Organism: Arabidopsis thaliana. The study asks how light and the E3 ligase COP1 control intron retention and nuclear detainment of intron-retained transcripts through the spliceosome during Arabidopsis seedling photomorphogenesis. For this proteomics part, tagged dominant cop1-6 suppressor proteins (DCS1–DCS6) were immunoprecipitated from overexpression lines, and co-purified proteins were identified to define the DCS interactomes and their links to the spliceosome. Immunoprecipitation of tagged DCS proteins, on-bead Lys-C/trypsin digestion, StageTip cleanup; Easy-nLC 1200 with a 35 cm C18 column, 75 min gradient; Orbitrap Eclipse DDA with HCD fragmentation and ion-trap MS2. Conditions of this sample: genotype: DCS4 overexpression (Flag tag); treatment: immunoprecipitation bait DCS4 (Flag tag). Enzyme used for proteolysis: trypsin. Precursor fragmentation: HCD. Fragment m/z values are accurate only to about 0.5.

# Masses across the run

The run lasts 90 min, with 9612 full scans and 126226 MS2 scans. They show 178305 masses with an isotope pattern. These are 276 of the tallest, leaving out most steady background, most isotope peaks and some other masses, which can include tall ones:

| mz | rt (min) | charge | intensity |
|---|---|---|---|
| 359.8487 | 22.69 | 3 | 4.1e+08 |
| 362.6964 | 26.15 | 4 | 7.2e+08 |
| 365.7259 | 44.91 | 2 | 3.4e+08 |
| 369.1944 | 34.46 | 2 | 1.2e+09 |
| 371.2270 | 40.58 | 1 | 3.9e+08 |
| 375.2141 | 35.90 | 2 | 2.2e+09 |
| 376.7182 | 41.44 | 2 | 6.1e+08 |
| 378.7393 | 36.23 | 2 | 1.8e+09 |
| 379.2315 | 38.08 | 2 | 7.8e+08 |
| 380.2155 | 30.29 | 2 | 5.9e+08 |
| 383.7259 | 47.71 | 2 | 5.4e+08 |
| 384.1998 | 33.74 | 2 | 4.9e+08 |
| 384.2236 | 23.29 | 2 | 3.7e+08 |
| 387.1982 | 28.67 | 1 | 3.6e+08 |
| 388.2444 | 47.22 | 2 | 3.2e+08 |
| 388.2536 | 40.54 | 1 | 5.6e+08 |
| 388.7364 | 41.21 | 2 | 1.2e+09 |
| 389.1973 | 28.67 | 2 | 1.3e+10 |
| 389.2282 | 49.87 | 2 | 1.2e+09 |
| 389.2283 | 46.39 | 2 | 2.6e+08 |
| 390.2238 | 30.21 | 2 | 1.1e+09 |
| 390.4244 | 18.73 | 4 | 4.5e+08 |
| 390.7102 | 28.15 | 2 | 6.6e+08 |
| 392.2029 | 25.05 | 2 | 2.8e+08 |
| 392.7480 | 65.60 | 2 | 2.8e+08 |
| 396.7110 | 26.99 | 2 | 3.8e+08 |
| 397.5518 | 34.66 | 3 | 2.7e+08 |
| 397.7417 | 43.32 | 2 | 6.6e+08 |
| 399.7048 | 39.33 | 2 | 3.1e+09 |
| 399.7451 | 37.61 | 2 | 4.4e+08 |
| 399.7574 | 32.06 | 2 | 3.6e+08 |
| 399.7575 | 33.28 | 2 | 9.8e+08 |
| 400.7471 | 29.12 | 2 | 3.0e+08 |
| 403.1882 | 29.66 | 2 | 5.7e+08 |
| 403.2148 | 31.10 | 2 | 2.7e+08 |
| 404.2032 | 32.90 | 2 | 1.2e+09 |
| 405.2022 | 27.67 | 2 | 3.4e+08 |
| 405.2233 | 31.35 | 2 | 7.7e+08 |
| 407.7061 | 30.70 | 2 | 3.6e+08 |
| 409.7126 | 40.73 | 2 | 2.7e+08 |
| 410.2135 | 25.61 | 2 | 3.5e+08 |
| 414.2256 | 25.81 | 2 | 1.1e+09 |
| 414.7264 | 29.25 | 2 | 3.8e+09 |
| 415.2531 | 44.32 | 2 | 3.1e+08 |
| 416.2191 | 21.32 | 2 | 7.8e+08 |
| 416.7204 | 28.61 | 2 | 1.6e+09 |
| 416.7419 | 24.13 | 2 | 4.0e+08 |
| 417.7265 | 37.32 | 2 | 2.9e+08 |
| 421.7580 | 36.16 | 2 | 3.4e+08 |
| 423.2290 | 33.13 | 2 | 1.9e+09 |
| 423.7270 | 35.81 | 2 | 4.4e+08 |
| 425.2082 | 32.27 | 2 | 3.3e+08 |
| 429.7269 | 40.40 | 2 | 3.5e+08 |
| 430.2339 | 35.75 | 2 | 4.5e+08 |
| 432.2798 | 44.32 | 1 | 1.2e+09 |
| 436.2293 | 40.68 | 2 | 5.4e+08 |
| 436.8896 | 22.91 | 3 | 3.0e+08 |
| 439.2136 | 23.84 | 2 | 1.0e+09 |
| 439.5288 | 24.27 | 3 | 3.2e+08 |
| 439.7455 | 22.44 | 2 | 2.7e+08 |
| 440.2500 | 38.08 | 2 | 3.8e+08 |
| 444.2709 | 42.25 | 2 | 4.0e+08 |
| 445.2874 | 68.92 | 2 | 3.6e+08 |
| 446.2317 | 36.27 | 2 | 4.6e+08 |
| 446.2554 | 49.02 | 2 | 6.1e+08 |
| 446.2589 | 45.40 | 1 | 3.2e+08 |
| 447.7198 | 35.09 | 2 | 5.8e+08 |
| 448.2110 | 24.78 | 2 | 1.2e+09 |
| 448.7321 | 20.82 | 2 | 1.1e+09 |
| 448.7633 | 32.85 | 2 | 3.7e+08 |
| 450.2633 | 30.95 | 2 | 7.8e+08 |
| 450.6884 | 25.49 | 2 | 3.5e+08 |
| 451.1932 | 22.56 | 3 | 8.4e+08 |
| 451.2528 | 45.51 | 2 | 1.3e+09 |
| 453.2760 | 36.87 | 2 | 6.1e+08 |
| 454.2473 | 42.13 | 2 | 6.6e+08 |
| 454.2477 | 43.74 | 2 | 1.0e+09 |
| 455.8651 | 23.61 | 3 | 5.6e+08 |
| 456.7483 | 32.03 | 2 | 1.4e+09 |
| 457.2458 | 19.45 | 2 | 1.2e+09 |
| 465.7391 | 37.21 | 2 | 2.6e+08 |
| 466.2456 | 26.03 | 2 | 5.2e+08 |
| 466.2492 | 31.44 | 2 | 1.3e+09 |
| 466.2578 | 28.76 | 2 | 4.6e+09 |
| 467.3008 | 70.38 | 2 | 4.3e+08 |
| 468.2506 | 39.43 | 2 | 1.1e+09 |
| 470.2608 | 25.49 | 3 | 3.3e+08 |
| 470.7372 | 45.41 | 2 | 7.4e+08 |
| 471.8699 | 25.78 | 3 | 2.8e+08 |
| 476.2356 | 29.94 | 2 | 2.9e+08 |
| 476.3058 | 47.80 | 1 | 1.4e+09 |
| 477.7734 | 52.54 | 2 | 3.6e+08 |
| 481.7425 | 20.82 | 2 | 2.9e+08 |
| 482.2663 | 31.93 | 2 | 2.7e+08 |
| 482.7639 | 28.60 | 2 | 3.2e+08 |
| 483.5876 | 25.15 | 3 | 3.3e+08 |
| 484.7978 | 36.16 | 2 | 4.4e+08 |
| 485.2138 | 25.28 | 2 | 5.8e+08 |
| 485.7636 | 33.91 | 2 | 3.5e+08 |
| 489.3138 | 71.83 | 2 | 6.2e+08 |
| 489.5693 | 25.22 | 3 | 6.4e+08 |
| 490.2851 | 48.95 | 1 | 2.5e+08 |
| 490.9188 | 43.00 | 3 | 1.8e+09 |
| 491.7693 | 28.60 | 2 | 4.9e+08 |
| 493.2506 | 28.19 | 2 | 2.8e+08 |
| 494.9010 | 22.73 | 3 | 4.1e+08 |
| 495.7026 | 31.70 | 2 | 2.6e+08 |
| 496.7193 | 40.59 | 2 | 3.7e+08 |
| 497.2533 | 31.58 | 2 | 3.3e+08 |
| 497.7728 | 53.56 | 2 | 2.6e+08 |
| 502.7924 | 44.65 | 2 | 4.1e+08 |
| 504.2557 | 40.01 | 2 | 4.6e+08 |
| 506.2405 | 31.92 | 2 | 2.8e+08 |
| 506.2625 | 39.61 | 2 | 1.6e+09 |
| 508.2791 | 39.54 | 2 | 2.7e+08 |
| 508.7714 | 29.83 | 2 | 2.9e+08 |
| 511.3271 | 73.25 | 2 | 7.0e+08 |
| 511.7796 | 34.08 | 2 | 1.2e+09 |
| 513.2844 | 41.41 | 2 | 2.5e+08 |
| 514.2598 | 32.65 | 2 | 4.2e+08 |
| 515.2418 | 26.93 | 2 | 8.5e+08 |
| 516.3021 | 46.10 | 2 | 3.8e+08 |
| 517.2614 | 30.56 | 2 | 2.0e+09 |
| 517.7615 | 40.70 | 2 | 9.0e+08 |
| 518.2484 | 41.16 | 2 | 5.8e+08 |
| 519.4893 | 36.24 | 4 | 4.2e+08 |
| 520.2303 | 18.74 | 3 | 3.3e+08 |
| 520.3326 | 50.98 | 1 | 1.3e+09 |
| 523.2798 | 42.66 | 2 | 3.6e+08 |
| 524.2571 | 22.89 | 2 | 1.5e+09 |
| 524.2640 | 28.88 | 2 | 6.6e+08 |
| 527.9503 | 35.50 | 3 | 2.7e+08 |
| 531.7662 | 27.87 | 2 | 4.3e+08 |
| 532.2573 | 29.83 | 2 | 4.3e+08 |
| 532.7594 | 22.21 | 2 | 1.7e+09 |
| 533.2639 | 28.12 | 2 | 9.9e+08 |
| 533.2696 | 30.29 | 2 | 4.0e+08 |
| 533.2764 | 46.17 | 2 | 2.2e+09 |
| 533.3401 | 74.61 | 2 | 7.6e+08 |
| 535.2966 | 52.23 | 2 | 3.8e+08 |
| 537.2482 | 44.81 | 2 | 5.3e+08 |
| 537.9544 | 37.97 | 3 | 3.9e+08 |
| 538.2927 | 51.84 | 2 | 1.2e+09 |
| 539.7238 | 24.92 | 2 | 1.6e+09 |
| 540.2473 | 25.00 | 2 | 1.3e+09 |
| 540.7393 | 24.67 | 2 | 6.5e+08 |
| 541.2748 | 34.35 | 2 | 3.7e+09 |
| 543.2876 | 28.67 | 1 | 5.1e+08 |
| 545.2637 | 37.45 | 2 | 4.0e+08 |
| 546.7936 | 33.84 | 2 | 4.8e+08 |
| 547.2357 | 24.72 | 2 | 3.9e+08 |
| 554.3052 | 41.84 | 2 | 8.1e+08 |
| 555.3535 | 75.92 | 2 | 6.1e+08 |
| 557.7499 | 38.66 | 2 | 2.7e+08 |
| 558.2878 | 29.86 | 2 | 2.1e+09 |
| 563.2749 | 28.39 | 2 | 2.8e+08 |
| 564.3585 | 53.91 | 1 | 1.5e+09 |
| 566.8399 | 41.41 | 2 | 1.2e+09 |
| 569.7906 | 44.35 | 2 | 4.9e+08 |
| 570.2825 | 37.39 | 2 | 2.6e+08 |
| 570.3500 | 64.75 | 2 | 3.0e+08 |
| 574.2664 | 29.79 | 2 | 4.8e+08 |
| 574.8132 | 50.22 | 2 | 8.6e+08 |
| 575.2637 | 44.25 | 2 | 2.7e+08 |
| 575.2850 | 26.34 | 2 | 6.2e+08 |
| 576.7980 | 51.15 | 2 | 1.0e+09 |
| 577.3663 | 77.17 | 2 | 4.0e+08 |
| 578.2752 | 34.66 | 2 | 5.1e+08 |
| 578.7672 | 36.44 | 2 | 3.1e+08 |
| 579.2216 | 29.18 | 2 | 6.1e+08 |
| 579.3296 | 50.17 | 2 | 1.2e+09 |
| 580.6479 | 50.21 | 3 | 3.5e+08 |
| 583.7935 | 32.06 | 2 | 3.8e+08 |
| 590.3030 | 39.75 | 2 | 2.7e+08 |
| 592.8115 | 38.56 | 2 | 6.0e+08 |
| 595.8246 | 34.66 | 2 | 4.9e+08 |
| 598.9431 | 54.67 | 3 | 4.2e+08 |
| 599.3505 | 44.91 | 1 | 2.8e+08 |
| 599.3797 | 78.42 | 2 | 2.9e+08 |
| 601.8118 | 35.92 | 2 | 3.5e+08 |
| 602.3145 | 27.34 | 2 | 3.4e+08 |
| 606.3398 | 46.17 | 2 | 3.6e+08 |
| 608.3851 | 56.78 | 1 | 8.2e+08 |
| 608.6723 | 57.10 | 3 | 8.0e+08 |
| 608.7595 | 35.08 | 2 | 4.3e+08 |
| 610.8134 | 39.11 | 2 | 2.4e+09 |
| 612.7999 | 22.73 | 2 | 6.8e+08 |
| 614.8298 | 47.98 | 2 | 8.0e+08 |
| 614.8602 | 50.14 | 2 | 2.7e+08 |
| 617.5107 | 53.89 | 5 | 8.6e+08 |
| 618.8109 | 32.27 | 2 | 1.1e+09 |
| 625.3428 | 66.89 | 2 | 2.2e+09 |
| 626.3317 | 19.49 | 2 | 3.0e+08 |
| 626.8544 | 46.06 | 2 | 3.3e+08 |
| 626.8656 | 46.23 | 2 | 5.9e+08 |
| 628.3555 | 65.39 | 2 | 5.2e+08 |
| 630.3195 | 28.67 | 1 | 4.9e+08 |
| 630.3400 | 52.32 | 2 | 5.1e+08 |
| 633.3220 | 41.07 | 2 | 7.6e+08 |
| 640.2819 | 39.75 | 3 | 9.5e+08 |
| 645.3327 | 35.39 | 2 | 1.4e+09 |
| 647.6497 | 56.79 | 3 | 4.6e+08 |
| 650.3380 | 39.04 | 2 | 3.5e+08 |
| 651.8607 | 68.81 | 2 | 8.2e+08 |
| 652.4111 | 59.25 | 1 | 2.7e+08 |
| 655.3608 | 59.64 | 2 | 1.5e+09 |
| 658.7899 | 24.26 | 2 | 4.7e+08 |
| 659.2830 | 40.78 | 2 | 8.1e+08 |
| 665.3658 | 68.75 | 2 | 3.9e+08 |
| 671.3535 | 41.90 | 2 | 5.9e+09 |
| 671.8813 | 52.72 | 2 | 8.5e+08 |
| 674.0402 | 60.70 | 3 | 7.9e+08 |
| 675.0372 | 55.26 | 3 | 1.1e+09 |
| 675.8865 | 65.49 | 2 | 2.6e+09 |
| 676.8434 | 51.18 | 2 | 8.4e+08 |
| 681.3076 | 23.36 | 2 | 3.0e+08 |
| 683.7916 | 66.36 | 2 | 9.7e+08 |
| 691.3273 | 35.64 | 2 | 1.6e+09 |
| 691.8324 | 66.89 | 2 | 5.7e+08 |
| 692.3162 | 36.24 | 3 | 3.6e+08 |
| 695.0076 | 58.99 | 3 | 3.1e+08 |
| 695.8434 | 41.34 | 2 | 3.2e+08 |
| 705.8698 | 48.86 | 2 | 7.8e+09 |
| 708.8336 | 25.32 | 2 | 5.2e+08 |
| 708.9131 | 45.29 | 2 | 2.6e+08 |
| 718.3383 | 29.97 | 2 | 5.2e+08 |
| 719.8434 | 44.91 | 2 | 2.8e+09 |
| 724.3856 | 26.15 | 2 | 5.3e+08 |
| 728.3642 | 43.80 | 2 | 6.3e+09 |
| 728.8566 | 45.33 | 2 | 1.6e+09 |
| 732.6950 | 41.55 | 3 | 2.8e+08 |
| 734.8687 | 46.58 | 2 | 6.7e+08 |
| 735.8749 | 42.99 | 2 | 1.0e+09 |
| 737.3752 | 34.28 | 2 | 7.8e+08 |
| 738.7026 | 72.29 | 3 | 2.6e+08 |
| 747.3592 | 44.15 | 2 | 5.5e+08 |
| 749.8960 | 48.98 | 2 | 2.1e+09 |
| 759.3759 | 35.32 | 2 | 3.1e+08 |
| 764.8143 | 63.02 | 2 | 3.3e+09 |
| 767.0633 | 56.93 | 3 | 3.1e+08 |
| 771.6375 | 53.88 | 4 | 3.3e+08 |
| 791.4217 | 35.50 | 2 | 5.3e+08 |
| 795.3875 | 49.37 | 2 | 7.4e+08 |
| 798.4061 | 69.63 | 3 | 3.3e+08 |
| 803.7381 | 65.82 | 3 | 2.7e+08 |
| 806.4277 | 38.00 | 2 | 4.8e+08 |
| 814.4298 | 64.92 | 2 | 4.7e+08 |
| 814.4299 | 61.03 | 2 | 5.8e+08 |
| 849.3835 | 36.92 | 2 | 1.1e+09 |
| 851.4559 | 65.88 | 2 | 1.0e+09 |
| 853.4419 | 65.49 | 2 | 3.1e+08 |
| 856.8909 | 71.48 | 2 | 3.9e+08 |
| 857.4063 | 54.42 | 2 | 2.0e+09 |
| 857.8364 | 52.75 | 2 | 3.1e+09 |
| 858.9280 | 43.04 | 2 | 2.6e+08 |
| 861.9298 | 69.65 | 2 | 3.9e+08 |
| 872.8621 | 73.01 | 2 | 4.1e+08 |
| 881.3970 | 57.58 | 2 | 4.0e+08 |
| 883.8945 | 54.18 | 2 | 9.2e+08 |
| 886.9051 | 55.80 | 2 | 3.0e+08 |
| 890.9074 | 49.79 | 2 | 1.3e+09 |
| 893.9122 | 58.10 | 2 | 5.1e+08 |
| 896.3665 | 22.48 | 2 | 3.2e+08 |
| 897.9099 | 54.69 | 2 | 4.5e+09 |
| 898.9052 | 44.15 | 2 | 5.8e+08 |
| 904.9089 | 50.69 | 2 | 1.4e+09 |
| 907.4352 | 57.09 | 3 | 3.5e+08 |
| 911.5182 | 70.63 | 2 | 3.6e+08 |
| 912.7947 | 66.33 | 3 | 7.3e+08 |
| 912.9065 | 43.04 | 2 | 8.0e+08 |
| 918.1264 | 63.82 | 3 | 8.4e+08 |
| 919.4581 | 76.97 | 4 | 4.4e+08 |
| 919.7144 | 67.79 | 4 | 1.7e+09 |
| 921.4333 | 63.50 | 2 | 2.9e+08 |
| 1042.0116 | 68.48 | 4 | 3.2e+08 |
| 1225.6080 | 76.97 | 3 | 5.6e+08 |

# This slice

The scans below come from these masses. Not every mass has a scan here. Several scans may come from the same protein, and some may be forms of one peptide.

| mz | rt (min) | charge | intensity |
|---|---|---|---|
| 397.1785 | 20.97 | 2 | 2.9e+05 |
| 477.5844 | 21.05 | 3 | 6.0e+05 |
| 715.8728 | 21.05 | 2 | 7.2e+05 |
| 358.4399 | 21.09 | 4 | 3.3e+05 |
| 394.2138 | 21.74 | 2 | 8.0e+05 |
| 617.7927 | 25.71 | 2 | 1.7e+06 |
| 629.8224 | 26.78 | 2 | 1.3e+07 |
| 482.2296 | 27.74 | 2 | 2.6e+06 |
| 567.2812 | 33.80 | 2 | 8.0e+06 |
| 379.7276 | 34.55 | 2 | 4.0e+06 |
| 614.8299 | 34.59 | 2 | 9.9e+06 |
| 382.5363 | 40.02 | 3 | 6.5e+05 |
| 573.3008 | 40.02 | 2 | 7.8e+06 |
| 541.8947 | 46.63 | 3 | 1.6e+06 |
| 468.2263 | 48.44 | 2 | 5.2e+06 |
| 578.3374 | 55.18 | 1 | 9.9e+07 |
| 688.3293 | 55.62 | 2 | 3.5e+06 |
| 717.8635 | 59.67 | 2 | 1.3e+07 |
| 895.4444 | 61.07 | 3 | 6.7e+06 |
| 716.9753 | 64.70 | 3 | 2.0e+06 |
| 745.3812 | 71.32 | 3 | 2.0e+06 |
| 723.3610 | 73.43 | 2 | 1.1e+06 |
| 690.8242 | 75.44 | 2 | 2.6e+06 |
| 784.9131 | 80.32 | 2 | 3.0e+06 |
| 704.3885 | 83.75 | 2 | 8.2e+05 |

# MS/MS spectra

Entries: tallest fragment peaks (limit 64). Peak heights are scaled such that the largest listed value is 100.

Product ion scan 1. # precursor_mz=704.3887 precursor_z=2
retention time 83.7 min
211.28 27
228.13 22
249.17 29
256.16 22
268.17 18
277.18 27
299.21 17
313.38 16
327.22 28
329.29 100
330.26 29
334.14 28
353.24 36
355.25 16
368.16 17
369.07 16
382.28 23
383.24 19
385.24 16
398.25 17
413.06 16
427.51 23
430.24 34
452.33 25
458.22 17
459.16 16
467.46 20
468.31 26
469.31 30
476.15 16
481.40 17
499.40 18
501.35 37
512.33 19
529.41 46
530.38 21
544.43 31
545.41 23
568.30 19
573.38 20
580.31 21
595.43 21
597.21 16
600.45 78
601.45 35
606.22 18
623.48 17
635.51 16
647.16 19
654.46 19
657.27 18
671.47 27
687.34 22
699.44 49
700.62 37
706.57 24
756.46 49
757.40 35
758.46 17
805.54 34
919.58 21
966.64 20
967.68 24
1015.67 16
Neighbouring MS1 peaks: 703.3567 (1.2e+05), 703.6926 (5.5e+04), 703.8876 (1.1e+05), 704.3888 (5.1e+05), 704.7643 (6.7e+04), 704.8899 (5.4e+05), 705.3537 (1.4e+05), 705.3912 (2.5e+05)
Best match: VGVAMAAVGPIIYF (98%)
Annotation:
  228.13 a(3)+
  256.16 b(3)+
  299.21 a(4)+
  327.22 b(4)+
  329.29 y(2)+
  430.24 a(5)+
  458.22 b(5)+
  501.35 a(6)+
  529.41 b(6)+
  530.38 b(6)+ M+1
  600.45 b(7)+
  601.45 b(7)+ M+1
  699.44 b(8)+
  756.46 b(9)+
  966.64 b(11)+

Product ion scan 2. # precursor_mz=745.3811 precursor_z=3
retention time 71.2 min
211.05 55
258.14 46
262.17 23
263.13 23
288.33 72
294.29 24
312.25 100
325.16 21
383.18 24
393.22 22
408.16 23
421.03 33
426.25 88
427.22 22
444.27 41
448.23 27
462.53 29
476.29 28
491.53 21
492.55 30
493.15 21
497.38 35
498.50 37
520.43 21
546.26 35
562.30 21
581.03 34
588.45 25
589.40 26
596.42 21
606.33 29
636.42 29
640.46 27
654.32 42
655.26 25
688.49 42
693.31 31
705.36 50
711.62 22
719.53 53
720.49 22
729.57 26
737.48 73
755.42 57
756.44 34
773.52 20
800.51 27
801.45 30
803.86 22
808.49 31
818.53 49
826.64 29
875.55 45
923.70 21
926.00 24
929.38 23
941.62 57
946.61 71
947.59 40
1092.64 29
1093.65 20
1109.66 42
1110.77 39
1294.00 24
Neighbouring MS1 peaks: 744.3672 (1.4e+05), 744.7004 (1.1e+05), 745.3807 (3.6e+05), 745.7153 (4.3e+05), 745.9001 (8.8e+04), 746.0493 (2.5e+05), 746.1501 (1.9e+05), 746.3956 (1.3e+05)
Best match: AGEYVNAIGAYLAPSGTTPLTPA (99%)
Annotation:
  258.14 b(3)+
  288.33 y(3)+
  498.50 y(5)+
  520.43 b(5)+
  705.36 b(7)+
  800.51 b(8)-H2O+
  801.45 b(8)-NH3+
  818.53 b(8)+ or b(17)++
  826.64 y(9)-H2O+
  875.55 b(9)+
  923.70 y(10)-H2O+
  941.62 y(10)+
  946.61 b(10)+
  947.59 b(10)+ M+1
  1092.64 b(11)-NH3+
  1093.65 b(11)-NH3+ M+1
  1109.66 b(11)+

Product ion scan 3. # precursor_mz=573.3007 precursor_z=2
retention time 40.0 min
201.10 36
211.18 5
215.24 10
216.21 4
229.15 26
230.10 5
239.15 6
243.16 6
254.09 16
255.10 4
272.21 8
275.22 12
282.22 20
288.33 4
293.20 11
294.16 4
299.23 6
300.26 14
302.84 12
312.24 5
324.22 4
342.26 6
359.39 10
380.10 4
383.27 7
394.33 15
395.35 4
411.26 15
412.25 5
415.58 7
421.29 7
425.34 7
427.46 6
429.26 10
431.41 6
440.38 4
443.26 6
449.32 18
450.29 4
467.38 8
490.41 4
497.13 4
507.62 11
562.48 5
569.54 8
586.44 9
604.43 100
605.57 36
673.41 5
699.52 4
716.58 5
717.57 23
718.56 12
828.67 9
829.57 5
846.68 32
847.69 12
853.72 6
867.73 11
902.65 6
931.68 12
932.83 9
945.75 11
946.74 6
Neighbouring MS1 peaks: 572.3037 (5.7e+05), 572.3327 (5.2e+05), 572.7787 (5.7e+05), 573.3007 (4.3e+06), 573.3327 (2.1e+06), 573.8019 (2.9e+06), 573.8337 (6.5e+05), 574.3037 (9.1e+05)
Best match: EAVELPLTHH (99%)
Annotation:
  201.10 b(2)+
  272.21 a(3)+
  275.22 y(2)-H2O+
  282.22 b(3)-H2O+
  293.20 y(2)+
  300.26 b(3)+
  302.84 y(5)++
  359.39 y(6)++
  394.33 y(3)+
  395.35 y(3)+ M+1
  411.26 b(4)-H2O+
  412.25 b(4)-H2O+ M+1
  429.26 b(4)+
  507.62 y(4)+
  586.44 y(5)-H2O+
  604.43 y(5)+
  605.57 y(5)+ M+1
  699.52 y(6)-H2O+
  717.57 y(6)+
  718.56 y(6)+ M+1
  846.68 y(7)+
  847.69 y(7)+ M+1
  853.72 b(8)+
  945.75 y(8)+
  946.74 y(8)+ M+1

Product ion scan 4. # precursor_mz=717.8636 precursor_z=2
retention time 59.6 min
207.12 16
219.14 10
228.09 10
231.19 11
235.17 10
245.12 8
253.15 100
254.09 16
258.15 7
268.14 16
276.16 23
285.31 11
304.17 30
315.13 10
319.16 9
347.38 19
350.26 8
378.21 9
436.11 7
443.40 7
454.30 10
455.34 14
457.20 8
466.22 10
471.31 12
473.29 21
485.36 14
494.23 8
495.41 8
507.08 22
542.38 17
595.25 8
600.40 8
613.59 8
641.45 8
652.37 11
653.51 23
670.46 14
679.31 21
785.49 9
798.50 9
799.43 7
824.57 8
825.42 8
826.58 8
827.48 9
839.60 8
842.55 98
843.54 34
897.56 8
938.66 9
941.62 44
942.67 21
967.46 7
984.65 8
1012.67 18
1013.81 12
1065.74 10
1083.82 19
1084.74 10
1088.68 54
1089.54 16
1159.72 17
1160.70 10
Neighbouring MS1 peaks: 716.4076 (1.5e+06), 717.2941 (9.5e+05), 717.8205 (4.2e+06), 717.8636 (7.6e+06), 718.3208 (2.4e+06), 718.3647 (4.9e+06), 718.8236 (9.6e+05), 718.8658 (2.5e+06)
Best match: VSVGQAQDGIGAVSF (99%)
Annotation:
  235.17 y(2)-H2O+
  253.15 y(2)+
  258.15 a(3)+
  268.14 b(3)-H2O+
  443.40 a(5)+
  454.30 b(5)-NH3+
  471.31 b(5)+
  542.38 b(6)+
  652.37 b(7)-H2O+
  653.51 b(7)-NH3+
  670.46 b(7)+
  785.49 b(8)+
  824.57 b(9)-H2O+
  825.42 b(9)-NH3+
  842.55 b(9)+
  843.54 b(9)+ M+1
  1012.67 b(11)+
  1013.81 b(11)+ M+1
  1065.74 b(12)-H2O+
  1083.82 b(12)+
  1084.74 b(12)+ M+1

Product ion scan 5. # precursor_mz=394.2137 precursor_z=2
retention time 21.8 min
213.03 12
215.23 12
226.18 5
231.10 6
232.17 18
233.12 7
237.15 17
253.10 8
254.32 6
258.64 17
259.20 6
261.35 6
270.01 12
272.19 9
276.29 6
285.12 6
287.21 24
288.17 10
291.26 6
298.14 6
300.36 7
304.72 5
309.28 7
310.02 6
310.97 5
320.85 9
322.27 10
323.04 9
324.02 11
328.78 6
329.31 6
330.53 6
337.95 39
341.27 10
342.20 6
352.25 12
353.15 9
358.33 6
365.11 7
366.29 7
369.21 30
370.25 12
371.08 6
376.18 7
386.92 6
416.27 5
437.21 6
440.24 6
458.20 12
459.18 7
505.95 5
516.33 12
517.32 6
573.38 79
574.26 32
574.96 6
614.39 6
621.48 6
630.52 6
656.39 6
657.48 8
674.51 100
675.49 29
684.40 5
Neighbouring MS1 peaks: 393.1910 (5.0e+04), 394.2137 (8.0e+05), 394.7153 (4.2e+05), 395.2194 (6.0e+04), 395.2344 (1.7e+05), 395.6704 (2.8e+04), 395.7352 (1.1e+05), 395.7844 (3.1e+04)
Best match: ITGFHGR (95%)
Annotation:
  215.23 b(2)+
  232.17 y(2)+
  258.64 y(4)++
  272.19 b(3)+
  287.21 y(5)++
  337.95 y(6)++
  352.25 y(3)-NH3+
  369.21 y(3)+
  516.33 y(4)+
  517.32 y(4)+ M+1
  573.38 y(5)+
  574.26 y(5)+ M+1
  656.39 y(6)-H2O+
  674.51 y(6)+
  675.49 y(6)+ M+1

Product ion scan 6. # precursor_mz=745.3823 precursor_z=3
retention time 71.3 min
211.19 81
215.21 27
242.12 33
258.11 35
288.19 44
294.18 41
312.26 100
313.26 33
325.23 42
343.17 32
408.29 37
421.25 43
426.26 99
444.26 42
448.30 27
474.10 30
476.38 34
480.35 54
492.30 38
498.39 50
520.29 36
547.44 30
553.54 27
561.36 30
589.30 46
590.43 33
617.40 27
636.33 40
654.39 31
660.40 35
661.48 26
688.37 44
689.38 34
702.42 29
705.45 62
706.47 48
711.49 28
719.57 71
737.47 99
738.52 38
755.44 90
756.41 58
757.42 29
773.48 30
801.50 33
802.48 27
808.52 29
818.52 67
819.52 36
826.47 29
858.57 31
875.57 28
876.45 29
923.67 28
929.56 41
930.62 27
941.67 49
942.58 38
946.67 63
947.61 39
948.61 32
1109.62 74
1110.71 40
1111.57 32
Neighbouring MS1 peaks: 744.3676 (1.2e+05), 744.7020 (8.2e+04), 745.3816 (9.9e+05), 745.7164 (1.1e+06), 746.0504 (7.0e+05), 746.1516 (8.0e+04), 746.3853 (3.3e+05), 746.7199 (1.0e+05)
The same precursor as scan 2 and at about the same time. Shared peaks include scan 2's b(3)+, b(5)+, b(7)+, b(9)+, b(11)+, y(3)+, y(5)+ and y(10)+.
Best match: AGEYVNAIGAYLAPSGTTPLTPA (99%)
Annotation:
  258.11 b(3)+
  288.19 y(3)+
  421.25 b(4)+
  474.10 b(10)++
  498.39 y(5)+
  520.29 b(5)+
  617.40 b(6)-NH3+
  705.45 b(7)+
  818.52 b(8)+ or b(17)++
  826.47 y(9)-H2O+
  875.57 b(9)+
  923.67 y(10)-H2O+
  941.67 y(10)+
  942.58 y(10)+ M+1
  1109.62 b(11)+
  1110.71 b(11)+ M+1

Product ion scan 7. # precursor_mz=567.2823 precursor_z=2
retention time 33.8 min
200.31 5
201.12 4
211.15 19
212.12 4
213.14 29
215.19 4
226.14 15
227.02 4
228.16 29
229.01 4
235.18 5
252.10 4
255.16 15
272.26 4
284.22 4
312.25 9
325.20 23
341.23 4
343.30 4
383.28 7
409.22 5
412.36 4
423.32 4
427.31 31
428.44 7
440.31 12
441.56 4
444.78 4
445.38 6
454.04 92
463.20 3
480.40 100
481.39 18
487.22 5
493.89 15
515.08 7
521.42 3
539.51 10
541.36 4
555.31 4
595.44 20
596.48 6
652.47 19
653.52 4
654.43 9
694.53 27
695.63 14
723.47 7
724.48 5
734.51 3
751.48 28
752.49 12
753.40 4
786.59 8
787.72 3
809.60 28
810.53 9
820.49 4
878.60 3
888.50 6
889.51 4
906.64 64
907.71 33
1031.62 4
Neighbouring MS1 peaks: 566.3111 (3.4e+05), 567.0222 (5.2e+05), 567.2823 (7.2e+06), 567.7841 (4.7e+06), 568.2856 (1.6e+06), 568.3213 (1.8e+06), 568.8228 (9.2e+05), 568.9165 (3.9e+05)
Best match: INPDVDPQVH (99%)
Annotation:
  200.31 a(2)+
  211.15 b(2)-NH3+
  228.16 b(2)+
  255.16 y(2)+
  325.20 b(3)+
  383.28 y(3)+
  412.36 a(4)+
  423.32 b(4)-NH3+
  440.31 b(4)+
  454.04 y(8)++
  480.40 y(4)+
  481.39 y(4)+ M+1
  521.42 b(5)-H2O+
  539.51 b(5)+
  595.44 y(5)+
  596.48 y(5)+ M+1
  654.43 b(6)+
  694.53 y(6)+
  695.63 y(6)+ M+1
  723.47 a(7)+
  734.51 b(7)-NH3+
  751.48 b(7)+
  752.49 b(7)+ M+1
  809.60 y(7)+
  810.53 y(7)+ M+1
  888.50 y(8)-H2O+
  906.64 y(8)+
  907.71 y(8)+ M+1

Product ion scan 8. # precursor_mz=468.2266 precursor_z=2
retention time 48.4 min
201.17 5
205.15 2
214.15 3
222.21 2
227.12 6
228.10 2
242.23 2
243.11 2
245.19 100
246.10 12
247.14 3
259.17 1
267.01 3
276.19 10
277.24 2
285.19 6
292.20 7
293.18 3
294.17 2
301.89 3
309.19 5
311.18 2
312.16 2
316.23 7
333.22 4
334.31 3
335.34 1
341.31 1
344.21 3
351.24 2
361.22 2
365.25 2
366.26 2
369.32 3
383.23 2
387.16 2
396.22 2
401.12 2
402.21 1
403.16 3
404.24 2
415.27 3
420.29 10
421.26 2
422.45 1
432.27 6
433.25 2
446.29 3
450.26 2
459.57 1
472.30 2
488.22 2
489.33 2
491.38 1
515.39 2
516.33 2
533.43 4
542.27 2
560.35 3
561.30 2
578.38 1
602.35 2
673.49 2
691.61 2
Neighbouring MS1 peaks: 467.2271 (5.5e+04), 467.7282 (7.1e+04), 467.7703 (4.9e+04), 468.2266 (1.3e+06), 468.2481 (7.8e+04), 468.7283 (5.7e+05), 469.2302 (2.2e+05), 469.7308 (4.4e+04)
Best match: SGFQISAPE (99%)
Annotation:
  245.19 y(2)+
  292.20 b(3)+
  316.23 y(3)+
  420.29 b(4)+
  421.26 b(4)+ M+1
  533.43 b(5)+
  673.49 b(7)-H2O+

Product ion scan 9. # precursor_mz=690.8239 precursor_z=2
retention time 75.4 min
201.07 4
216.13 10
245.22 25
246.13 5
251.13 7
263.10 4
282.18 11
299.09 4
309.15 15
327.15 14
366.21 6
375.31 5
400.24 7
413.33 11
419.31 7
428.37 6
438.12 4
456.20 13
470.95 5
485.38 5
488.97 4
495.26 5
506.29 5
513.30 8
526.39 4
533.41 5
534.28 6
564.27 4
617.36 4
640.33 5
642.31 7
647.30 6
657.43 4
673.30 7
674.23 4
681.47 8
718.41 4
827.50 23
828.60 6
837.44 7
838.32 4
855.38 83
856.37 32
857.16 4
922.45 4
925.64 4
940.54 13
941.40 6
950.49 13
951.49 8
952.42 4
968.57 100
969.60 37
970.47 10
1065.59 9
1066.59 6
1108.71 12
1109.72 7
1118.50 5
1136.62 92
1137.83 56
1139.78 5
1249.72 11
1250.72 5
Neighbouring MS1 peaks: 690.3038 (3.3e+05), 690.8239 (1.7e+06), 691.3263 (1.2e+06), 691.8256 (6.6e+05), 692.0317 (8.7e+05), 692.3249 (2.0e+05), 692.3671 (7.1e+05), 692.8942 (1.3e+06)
Best match: EDAPNANYFNLL (90%)
Annotation:
  245.22 b(2)+ or y(2)+
  413.33 b(4)+
  506.29 y(4)+
  837.44 y(7)-NH3+
  838.32 y(7)-NH3+ M+1
  950.49 y(8)-H2O+
  951.49 y(8)-H2O+ M+1
  968.57 y(8)+
  969.60 y(8)+ M+1
  1065.59 y(9)+
  1066.59 y(9)+ M+1
  1118.50 b(10)-H2O+
  1136.62 y(10)+
  1249.72 b(11)+
  1250.72 b(11)+ M+1

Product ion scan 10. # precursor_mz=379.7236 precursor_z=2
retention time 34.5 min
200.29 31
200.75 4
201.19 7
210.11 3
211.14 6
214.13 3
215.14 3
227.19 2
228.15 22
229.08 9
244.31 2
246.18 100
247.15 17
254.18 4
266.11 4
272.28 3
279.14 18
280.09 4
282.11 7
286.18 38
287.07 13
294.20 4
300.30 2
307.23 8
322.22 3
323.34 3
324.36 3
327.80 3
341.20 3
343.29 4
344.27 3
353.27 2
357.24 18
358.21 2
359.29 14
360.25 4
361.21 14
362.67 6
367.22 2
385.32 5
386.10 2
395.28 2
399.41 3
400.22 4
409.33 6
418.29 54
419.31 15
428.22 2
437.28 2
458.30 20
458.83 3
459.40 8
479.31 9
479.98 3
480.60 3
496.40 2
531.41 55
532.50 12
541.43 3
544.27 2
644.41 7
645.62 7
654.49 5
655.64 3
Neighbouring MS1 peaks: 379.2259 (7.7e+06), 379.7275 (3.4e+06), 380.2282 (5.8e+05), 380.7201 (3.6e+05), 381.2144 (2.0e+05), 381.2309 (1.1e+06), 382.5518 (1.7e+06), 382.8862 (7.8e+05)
Best match: INLDGVK (50%) / QVLEAAK (15%) / another sequence or form (35%)
Annotation under the best match:
  200.29 a(2)+
  211.14 b(2)-NH3+
  228.15 b(2)+
  246.18 y(2)+
  341.20 b(3)+
  418.29 y(4)+
  419.31 y(4)+ M+1
  531.41 y(5)+
  532.50 y(5)+ M+1

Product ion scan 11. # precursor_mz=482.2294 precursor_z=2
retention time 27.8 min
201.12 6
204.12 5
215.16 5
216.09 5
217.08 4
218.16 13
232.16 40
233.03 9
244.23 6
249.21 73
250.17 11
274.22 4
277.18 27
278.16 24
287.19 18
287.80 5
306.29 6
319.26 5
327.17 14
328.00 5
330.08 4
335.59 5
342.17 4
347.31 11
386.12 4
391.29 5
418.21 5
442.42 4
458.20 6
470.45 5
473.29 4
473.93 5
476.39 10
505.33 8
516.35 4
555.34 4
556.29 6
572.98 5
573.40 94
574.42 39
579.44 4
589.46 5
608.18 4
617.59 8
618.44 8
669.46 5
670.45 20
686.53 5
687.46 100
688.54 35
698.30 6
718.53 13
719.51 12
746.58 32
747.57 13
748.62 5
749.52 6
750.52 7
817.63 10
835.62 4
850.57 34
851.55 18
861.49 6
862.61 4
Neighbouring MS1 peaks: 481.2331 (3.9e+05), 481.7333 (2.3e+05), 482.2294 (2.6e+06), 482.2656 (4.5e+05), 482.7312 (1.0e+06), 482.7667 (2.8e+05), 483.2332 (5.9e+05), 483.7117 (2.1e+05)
Best match: IYNPEDGR (99%)
Annotation:
  232.16 y(2)+
  249.21 a(2)+
  277.18 b(2)+
  287.19 y(5)++
  347.31 y(3)+
  391.29 b(3)+
  470.45 b(4)-H2O+
  476.39 y(4)+
  555.34 y(5)-H2O+
  573.40 y(5)+
  574.42 y(5)+ M+1
  617.59 b(5)+
  669.46 y(6)-H2O+
  670.45 y(6)-NH3+
  687.46 y(6)+
  688.54 y(6)+ M+1
  850.57 y(7)+
  851.55 y(7)+ M+1

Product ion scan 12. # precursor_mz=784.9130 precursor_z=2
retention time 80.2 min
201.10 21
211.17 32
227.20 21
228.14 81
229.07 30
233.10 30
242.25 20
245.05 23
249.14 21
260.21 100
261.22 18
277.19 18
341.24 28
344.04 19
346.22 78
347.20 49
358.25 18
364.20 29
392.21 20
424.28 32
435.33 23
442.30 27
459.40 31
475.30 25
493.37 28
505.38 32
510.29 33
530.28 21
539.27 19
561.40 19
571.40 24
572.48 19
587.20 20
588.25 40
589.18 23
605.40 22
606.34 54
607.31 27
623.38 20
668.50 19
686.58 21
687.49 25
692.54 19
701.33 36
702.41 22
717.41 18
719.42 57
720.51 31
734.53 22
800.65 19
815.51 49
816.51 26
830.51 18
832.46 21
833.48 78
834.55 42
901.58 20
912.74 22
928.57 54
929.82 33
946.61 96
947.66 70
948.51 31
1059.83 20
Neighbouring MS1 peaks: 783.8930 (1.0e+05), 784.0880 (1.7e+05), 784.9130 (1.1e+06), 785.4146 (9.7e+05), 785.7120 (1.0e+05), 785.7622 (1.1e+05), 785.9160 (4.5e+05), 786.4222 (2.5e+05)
Best match: VQLTFDEIIYSIQ (99%)
Annotation:
  211.17 b(2)-NH3+
  228.14 b(2)+
  242.25 y(2)-H2O+
  260.21 y(2)+
  341.24 b(3)+
  424.28 b(4)-H2O+
  442.30 b(4)+
  510.29 y(4)+
  561.40 a(5)+
  571.40 b(5)-H2O+
  605.40 y(5)-H2O+
  623.38 y(5)+
  833.48 b(7)+
  834.55 b(7)+ M+1
  946.61 b(8)+
  947.66 b(8)+ M+1

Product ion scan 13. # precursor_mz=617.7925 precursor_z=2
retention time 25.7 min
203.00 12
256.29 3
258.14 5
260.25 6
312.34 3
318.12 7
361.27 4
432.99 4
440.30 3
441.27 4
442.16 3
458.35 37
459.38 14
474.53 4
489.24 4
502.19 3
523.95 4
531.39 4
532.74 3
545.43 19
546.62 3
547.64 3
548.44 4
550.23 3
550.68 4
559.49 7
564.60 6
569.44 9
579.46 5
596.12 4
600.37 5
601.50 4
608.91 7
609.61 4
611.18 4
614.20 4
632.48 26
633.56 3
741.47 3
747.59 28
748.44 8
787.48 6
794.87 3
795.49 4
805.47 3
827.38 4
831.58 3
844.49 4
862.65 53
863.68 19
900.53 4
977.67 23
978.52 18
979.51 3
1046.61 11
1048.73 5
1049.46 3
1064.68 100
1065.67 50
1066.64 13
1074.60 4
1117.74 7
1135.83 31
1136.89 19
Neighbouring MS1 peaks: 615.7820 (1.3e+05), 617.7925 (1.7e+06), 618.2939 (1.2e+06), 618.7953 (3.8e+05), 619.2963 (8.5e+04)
Best match: VASDDDSSPTLK (99%)
Annotation:
  260.25 y(2)+
  458.35 y(4)+
  459.38 y(4)+ M+1
  545.43 y(5)+
  546.62 y(5)+ M+1
  632.48 y(6)+
  633.56 y(6)+ M+1
  747.59 y(7)+
  748.44 y(7)+ M+1
  844.49 y(8)-H2O+
  862.65 y(8)+
  863.68 y(8)+ M+1
  977.67 y(9)+
  978.52 y(9)+ M+1
  1046.61 y(10)-H2O+
  1064.68 y(10)+
  1065.67 y(10)+ M+1
  1117.74 y(11)-H2O+
  1135.83 y(11)+
  1136.89 y(11)+ M+1

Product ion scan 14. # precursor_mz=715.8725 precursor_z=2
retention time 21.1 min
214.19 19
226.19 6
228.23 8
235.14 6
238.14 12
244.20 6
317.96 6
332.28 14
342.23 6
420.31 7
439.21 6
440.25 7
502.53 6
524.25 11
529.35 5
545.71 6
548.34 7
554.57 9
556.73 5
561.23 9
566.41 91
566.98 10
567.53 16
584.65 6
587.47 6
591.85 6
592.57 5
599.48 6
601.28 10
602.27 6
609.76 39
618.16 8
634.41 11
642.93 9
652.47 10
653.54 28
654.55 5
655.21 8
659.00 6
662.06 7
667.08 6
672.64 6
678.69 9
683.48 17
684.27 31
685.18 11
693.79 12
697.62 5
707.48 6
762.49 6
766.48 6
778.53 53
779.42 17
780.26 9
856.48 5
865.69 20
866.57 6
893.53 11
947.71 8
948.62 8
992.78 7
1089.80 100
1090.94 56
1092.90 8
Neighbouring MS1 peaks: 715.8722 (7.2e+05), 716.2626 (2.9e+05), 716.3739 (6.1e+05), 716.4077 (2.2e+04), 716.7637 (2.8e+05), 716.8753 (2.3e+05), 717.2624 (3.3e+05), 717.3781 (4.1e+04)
Best match: NVKPVDPDPHGQK (99%)
Annotation:
  214.19 b(2)+
  332.28 y(3)+
  342.23 b(3)+
  548.34 y(5)-H2O+
  566.41 y(5)+
  609.76 y(11)++
  642.93 b(12)++
  653.54 b(6)+
  654.55 b(6)+ M+1
  659.00 y(12)++
  778.53 y(7)+
  779.42 y(7)+ M+1
  865.69 b(8)+
  866.57 b(8)+ M+1
  893.53 y(8)+
  1089.80 y(10)+
  1090.94 y(10)+ M+1

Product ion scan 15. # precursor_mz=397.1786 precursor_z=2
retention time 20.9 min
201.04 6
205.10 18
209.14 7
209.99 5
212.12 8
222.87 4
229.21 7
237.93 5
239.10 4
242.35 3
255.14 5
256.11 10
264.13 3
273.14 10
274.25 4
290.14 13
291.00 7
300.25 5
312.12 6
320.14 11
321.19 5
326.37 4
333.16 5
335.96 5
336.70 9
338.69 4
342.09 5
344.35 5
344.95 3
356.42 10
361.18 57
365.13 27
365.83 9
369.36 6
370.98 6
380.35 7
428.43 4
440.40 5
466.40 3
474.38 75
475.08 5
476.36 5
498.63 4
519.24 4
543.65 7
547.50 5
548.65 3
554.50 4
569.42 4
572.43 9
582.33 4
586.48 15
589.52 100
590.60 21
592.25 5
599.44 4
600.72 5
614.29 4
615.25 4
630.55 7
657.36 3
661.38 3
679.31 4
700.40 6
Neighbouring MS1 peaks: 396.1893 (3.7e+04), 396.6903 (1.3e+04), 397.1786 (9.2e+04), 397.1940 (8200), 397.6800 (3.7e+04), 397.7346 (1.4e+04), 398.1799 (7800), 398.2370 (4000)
Best match: GM(ox)DLADR (90%)
Annotation:
  205.10 b(2)+
  273.14 y(2)-NH3+
  290.14 y(2)+
  320.14 b(3)+
  361.18 y(3)+
  474.38 y(4)+
  589.52 y(5)+
  590.60 y(5)+ M+1

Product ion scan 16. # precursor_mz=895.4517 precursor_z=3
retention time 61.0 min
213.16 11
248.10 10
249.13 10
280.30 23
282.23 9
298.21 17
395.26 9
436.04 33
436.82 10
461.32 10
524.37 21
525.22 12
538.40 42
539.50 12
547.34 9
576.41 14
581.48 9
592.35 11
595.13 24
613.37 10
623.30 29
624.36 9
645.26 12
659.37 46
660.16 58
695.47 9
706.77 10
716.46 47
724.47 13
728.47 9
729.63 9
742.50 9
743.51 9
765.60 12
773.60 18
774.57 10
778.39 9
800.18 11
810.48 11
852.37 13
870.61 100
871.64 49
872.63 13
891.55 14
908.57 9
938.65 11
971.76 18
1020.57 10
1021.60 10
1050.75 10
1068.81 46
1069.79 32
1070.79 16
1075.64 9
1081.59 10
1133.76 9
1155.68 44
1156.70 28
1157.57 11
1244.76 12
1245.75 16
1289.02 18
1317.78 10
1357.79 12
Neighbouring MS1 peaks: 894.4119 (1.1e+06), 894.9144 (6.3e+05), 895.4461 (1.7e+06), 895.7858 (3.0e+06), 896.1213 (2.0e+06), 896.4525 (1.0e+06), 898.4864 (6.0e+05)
Best match: PSLYDAYQHIELVSPTPPEAEVTK (99%)
Annotation:
  248.10 y(2)+
  280.30 b(3)-H2O+
  298.21 b(3)+
  436.04 y(8)++
  461.32 b(4)+
  538.40 b(9)++
  547.34 y(5)+
  576.41 b(5)+
  595.13 b(10)++
  659.37 b(11)++ or y(6)-NH3+
  742.50 y(20)+++
  765.60 b(13)++
  773.60 y(7)+
  774.57 y(7)+ M+1
  800.18 b(14)-H2O++
  810.48 b(7)+
  870.61 y(8)+
  871.64 y(8)+ M+1
  938.65 b(8)+
  971.76 y(9)+
  1050.75 y(10)-H2O+
  1068.81 y(10)+
  1075.64 b(9)+
  1155.68 y(11)+
  1156.70 y(11)+ M+1
  1317.78 b(11)+

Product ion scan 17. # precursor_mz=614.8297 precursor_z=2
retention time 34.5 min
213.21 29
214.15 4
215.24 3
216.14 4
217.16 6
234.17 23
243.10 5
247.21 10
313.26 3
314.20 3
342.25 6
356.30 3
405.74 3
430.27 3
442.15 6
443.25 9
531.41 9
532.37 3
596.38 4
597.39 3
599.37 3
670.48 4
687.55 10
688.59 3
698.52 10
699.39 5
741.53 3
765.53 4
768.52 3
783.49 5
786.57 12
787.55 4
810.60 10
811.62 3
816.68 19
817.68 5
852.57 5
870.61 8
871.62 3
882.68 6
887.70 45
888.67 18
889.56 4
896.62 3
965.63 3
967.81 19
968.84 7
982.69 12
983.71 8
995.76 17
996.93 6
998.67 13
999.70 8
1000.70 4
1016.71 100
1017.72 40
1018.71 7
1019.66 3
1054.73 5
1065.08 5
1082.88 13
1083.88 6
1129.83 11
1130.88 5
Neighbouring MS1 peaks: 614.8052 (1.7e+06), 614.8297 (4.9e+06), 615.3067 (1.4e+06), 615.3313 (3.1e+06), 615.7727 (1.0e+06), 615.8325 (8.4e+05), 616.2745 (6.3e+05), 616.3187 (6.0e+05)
Best match: VLEAERPSISQ (99%)
Annotation:
  213.21 b(2)+
  234.17 y(2)+
  342.25 b(3)+
  531.41 y(5)+
  532.37 y(5)+ M+1
  687.55 y(6)+
  688.59 y(6)+ M+1
  698.52 b(6)+
  699.39 b(6)+ M+1
  816.68 y(7)+
  817.68 y(7)+ M+1
  870.61 y(8)-NH3+
  871.62 y(8)-NH3+ M+1
  882.68 b(8)+
  887.70 y(8)+
  888.67 y(8)+ M+1
  967.81 a(9)+
  995.76 b(9)+
  996.93 b(9)+ M+1
  998.67 y(9)-H2O+
  999.70 y(9)-H2O+ M+1
  1016.71 y(9)+
  1017.72 y(9)+ M+1
  1054.73 a(10)+
  1082.88 b(10)+
  1083.88 b(10)+ M+1
  1129.83 y(10)+
  1130.88 y(10)+ M+1

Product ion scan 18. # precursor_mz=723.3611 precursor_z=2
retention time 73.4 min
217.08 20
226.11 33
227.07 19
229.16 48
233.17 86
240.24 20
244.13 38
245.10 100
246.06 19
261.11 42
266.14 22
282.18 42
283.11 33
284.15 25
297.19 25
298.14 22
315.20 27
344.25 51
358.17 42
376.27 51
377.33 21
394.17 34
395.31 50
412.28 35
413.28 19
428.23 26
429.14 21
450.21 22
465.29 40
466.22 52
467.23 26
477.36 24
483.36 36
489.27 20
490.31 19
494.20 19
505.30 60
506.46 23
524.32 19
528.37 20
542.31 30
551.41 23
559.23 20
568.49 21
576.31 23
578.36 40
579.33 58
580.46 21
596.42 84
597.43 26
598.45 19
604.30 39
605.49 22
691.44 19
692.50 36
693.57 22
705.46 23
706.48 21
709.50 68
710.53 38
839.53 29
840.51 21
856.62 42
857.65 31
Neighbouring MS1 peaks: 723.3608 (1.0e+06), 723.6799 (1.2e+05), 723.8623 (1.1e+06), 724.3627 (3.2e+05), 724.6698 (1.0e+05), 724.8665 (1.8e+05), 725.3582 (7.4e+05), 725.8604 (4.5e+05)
Best match: ENAPAIIFIDEVD (99%)
Annotation:
  233.17 y(2)+
  244.13 b(2)+
  297.19 b(3)-H2O+
  315.20 b(3)+
  412.28 b(4)+
  465.29 b(5)-H2O+
  477.36 y(4)+
  483.36 b(5)+
  578.36 b(6)-H2O+
  596.42 b(6)+
  597.43 b(6)+ M+1
  691.44 b(7)-H2O+
  709.50 b(7)+
  710.53 b(7)+ M+1
  839.53 b(8)-NH3+
  856.62 b(8)+

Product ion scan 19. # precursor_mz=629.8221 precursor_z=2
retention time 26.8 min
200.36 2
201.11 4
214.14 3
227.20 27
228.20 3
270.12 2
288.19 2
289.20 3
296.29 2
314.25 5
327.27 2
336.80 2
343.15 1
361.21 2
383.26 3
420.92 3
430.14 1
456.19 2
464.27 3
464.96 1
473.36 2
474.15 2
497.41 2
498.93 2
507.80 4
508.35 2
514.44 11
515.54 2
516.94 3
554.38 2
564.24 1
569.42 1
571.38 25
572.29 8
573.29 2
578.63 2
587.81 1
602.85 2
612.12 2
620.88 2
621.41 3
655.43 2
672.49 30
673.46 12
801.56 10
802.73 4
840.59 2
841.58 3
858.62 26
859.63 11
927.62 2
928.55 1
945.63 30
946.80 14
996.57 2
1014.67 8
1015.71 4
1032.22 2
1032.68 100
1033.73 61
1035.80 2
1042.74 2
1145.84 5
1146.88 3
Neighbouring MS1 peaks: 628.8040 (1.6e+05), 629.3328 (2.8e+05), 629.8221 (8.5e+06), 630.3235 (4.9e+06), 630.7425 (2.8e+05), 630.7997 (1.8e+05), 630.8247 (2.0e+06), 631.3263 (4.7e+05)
Best match: LLSSGETGPQNR (99%)
Annotation:
  227.20 b(2)+
  289.20 y(2)+
  296.29 b(3)-H2O+
  314.25 b(3)+
  336.80 y(6)++
  383.26 b(4)-H2O+
  497.41 y(4)-NH3+
  514.44 y(4)+
  515.54 y(4)+ M+1
  516.94 y(10)++
  571.38 y(5)+
  572.29 y(5)+ M+1
  672.49 y(6)+
  673.46 y(6)+ M+1
  801.56 y(7)+
  802.73 y(7)+ M+1
  841.58 y(8)-NH3+
  858.62 y(8)+
  859.63 y(8)+ M+1
  927.62 y(9)-H2O+
  945.63 y(9)+
  946.80 y(9)+ M+1
  1014.67 y(10)-H2O+
  1032.68 y(10)+
  1033.73 y(10)+ M+1
  1145.84 y(11)+
  1146.88 y(11)+ M+1

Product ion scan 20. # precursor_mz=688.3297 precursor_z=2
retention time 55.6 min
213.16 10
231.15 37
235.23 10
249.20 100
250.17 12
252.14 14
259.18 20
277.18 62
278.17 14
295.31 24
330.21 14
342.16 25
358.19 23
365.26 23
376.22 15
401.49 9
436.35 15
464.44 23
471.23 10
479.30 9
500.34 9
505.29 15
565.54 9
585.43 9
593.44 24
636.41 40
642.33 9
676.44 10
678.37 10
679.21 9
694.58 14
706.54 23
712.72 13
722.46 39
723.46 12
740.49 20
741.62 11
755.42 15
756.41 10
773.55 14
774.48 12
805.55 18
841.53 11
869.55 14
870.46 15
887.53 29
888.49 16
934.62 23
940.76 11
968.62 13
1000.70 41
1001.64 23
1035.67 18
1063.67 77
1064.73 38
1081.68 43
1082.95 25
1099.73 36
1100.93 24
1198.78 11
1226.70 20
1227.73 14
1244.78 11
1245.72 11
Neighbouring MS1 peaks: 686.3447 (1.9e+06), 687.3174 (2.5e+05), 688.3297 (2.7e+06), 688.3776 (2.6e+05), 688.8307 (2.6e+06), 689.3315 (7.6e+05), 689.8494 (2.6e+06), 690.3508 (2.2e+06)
Best match: EFVINHPDEYL (99%)
Annotation:
  249.20 a(2)+
  259.18 b(2)-H2O+
  277.18 b(2)+
  295.31 y(2)+
  376.22 b(3)+
  585.43 b(5)-H2O+
  636.41 y(5)+
  722.46 b(6)-H2O+
  740.49 b(6)+
  741.62 b(6)+ M+1
  755.42 y(6)-H2O+
  773.55 y(6)+
  869.55 y(7)-H2O+
  870.46 y(7)-NH3+
  887.53 y(7)+
  888.49 y(7)+ M+1
  934.62 b(8)-H2O+
  1000.70 y(8)+
  1001.64 y(8)+ M+1
  1063.67 b(9)-H2O+
  1064.73 b(9)-H2O+ M+1
  1081.68 b(9)+
  1099.73 y(9)+
  1100.93 y(9)+ M+1
  1226.70 b(10)-H2O+
  1227.73 b(10)-H2O+ M+1
  1244.78 b(10)+

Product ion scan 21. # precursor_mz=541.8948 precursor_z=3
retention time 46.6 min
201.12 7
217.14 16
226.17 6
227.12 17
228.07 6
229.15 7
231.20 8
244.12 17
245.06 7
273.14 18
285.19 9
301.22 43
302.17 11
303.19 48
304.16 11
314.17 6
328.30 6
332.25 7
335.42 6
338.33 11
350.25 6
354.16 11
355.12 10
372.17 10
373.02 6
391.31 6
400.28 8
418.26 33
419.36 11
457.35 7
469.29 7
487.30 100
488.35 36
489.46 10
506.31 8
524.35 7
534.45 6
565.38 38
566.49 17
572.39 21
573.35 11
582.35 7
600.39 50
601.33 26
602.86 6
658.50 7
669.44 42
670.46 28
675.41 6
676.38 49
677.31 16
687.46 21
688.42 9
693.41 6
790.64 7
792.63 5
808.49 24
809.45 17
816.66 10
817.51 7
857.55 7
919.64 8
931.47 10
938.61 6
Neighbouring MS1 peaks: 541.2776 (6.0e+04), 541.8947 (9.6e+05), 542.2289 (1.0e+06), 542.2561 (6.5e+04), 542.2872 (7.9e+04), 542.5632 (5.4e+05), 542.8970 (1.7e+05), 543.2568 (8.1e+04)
Best match: HYADISEDQFDFH (99%)
Annotation:
  244.12 b(4)++
  273.14 a(2)+
  285.19 y(2)-H2O+
  301.22 b(2)+
  303.19 y(2)+
  354.16 b(3)-H2O+
  372.17 b(3)+
  418.26 y(3)+
  419.36 y(3)+ M+1
  457.35 b(8)-H2O++
  487.30 b(4)+
  488.35 b(4)+ M+1
  565.38 y(4)+
  566.49 y(4)+ M+1
  572.39 a(5)+
  582.35 b(5)-H2O+
  600.39 b(5)+
  601.33 b(5)+ M+1
  669.44 b(6)-H2O+
  675.41 y(5)-H2O+
  676.38 y(5)-NH3+
  677.31 y(5)-NH3+ M+1
  687.46 b(6)+
  688.42 b(6)+ M+1
  693.41 y(5)+
  808.49 y(6)+
  931.47 b(8)+

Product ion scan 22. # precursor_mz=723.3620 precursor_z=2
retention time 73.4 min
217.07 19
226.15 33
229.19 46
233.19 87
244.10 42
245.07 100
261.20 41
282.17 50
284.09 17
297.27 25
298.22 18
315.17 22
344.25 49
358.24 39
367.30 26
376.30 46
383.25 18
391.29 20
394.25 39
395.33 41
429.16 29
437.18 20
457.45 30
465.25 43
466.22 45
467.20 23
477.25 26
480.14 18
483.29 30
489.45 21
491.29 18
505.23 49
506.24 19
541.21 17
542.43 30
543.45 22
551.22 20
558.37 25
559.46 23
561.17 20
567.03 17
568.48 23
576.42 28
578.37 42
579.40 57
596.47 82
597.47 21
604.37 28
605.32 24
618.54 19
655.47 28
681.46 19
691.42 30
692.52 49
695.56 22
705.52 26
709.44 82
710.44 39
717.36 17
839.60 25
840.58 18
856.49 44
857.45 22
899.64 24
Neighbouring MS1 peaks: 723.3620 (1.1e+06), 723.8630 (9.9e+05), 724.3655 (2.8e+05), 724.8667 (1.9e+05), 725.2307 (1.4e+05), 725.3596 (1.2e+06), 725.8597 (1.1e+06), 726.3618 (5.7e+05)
Same precursor as scan 18 and at about the same time. Shared peaks include scan 18's b(2)+, b(3)+, b(5)+, b(6)+, b(7)+, b(8)+, y(2)+ and y(4)+.
Best match: ENAPAIIFIDEVD (99%)
Annotation:
  226.15 b(2)-H2O+
  233.19 y(2)+
  244.10 b(2)+
  297.27 b(3)-H2O+
  315.17 b(3)+
  394.25 b(4)-H2O+
  465.25 b(5)-H2O+
  466.22 b(5)-NH3+
  477.25 y(4)+
  483.29 b(5)+
  578.37 b(6)-H2O+
  596.47 b(6)+
  597.47 b(6)+ M+1
  681.46 a(7)+
  691.42 b(7)-H2O+
  709.44 b(7)+
  710.44 b(7)+ M+1
  856.49 b(8)+
  857.45 b(8)+ M+1

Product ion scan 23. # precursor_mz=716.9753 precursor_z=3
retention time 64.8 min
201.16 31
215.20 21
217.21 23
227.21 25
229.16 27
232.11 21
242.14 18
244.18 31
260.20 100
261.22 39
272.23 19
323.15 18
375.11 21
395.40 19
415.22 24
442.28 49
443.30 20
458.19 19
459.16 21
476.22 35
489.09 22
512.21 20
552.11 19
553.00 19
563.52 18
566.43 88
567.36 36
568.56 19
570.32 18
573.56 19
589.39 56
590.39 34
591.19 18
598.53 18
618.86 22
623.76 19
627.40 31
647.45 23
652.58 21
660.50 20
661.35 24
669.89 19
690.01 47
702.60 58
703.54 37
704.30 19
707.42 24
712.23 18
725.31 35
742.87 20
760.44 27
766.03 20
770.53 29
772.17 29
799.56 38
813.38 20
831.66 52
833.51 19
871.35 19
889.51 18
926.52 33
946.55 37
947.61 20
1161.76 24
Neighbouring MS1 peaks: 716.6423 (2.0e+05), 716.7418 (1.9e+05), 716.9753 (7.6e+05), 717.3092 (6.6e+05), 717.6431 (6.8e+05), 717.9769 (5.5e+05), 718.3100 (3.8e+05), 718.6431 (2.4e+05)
Best match: unassigned

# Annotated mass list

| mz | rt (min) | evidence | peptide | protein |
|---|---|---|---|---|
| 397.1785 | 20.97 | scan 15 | GM(ox)DLADR | NAA15 |
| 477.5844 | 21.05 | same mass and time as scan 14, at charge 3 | NVKPVDPDPHGQK | NAA15 |
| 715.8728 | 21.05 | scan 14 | NVKPVDPDPHGQK | NAA15 |
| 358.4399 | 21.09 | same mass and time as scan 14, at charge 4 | NVKPVDPDPHGQK | NAA15 |
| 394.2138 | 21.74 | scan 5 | ITGFHGR | JAL34 |
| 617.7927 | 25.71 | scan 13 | VASDDDSSPTLK | SEC31B |
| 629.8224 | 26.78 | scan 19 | LLSSGETGPQNR | thiohydroximate-O-sulfate sulfate/sulfur-lyase (nitrile-forming) (A0A7G2EIY8) |
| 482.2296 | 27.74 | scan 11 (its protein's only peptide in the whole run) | IYNPEDGR | ATFDB2 (rests on one peptide) |
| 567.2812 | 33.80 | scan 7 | INPDVDPQVH | LYSA2 (or a close relative) |
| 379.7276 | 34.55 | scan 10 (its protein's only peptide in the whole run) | INLDGVK (uncertain) | CES101, if the peptide is right (rests on one peptide) |
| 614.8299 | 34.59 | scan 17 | VLEAERPSISQ | NAA15 |
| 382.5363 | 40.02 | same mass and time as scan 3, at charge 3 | EAVELPLTHH | RPT3 |
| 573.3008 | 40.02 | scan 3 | EAVELPLTHH | RPT3 |
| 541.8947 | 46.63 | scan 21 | HYADISEDQFDFH | NAA15 |
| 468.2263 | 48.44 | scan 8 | SGFQISAPE | JAL34 |
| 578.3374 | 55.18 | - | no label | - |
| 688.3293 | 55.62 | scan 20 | EFVINHPDEYL | JAL34 |
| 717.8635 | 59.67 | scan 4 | VSVGQAQDGIGAVSF | JAL34 |
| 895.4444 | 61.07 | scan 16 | PSLYDAYQHIELVSPTPPEAEVTK | LYSA2 |
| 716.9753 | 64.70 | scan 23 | no label | - |
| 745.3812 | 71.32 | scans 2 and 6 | AGEYVNAIGAYLAPSGTTPLTPA | JAL34 |
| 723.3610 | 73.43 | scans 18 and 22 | ENAPAIIFIDEVD | RPT3 |
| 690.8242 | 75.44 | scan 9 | EDAPNANYFNLL | hypothetical protein (A0A7G2E0W2) |
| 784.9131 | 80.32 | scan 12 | VQLTFDEIIYSIQ | JAL34 |
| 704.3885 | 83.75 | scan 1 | VGVAMAAVGPIIYF | thiohydroximate-O-sulfate sulfate/sulfur-lyase (nitrile-forming) (A0A7G2EIY8) |

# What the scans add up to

- Scans 1 and 19: 2 peptides of thiohydroximate-O-sulfate sulfate/sulfur-lyase (nitrile-forming) (AT9943_LOCUS10409, A0A7G2EIY8). These scans cover residues 76-89 and 115-126 of its 329 residues.
- Scans 2, 4, 5, 6, 8, 12 and 20: 6 peptides of Jacalin-related lectin 34 (JAL34, O04310). These scans cover residues 14-26, 93-101, 318-328, 528-557 and 585-599 of its 705 residues.
- Scans 3, 18 and 22: 2 peptides of 26S proteasome regulatory subunit 6B homolog (RPT3, Q9SEI4). These scans cover residues 169-178 and 246-258 of its 408 residues.
- Scans 7 and 16: 2 peptides of Diaminopimelate decarboxylase 2, chloroplastic (LYSA2, Q94A94). These scans cover residues 219-228 and 385-408 of its 489 residues. 1 of the peptides could also come from a close relative.
- Scans 14, 15, 17 and 21: 4 peptides of N-terminal acetyltransferase A complex auxiliary subunit NAA15 (NAA15, Q8VZM1). These scans cover residues 442-448, 519-531, 630-642 and 732-742 of its 897 residues.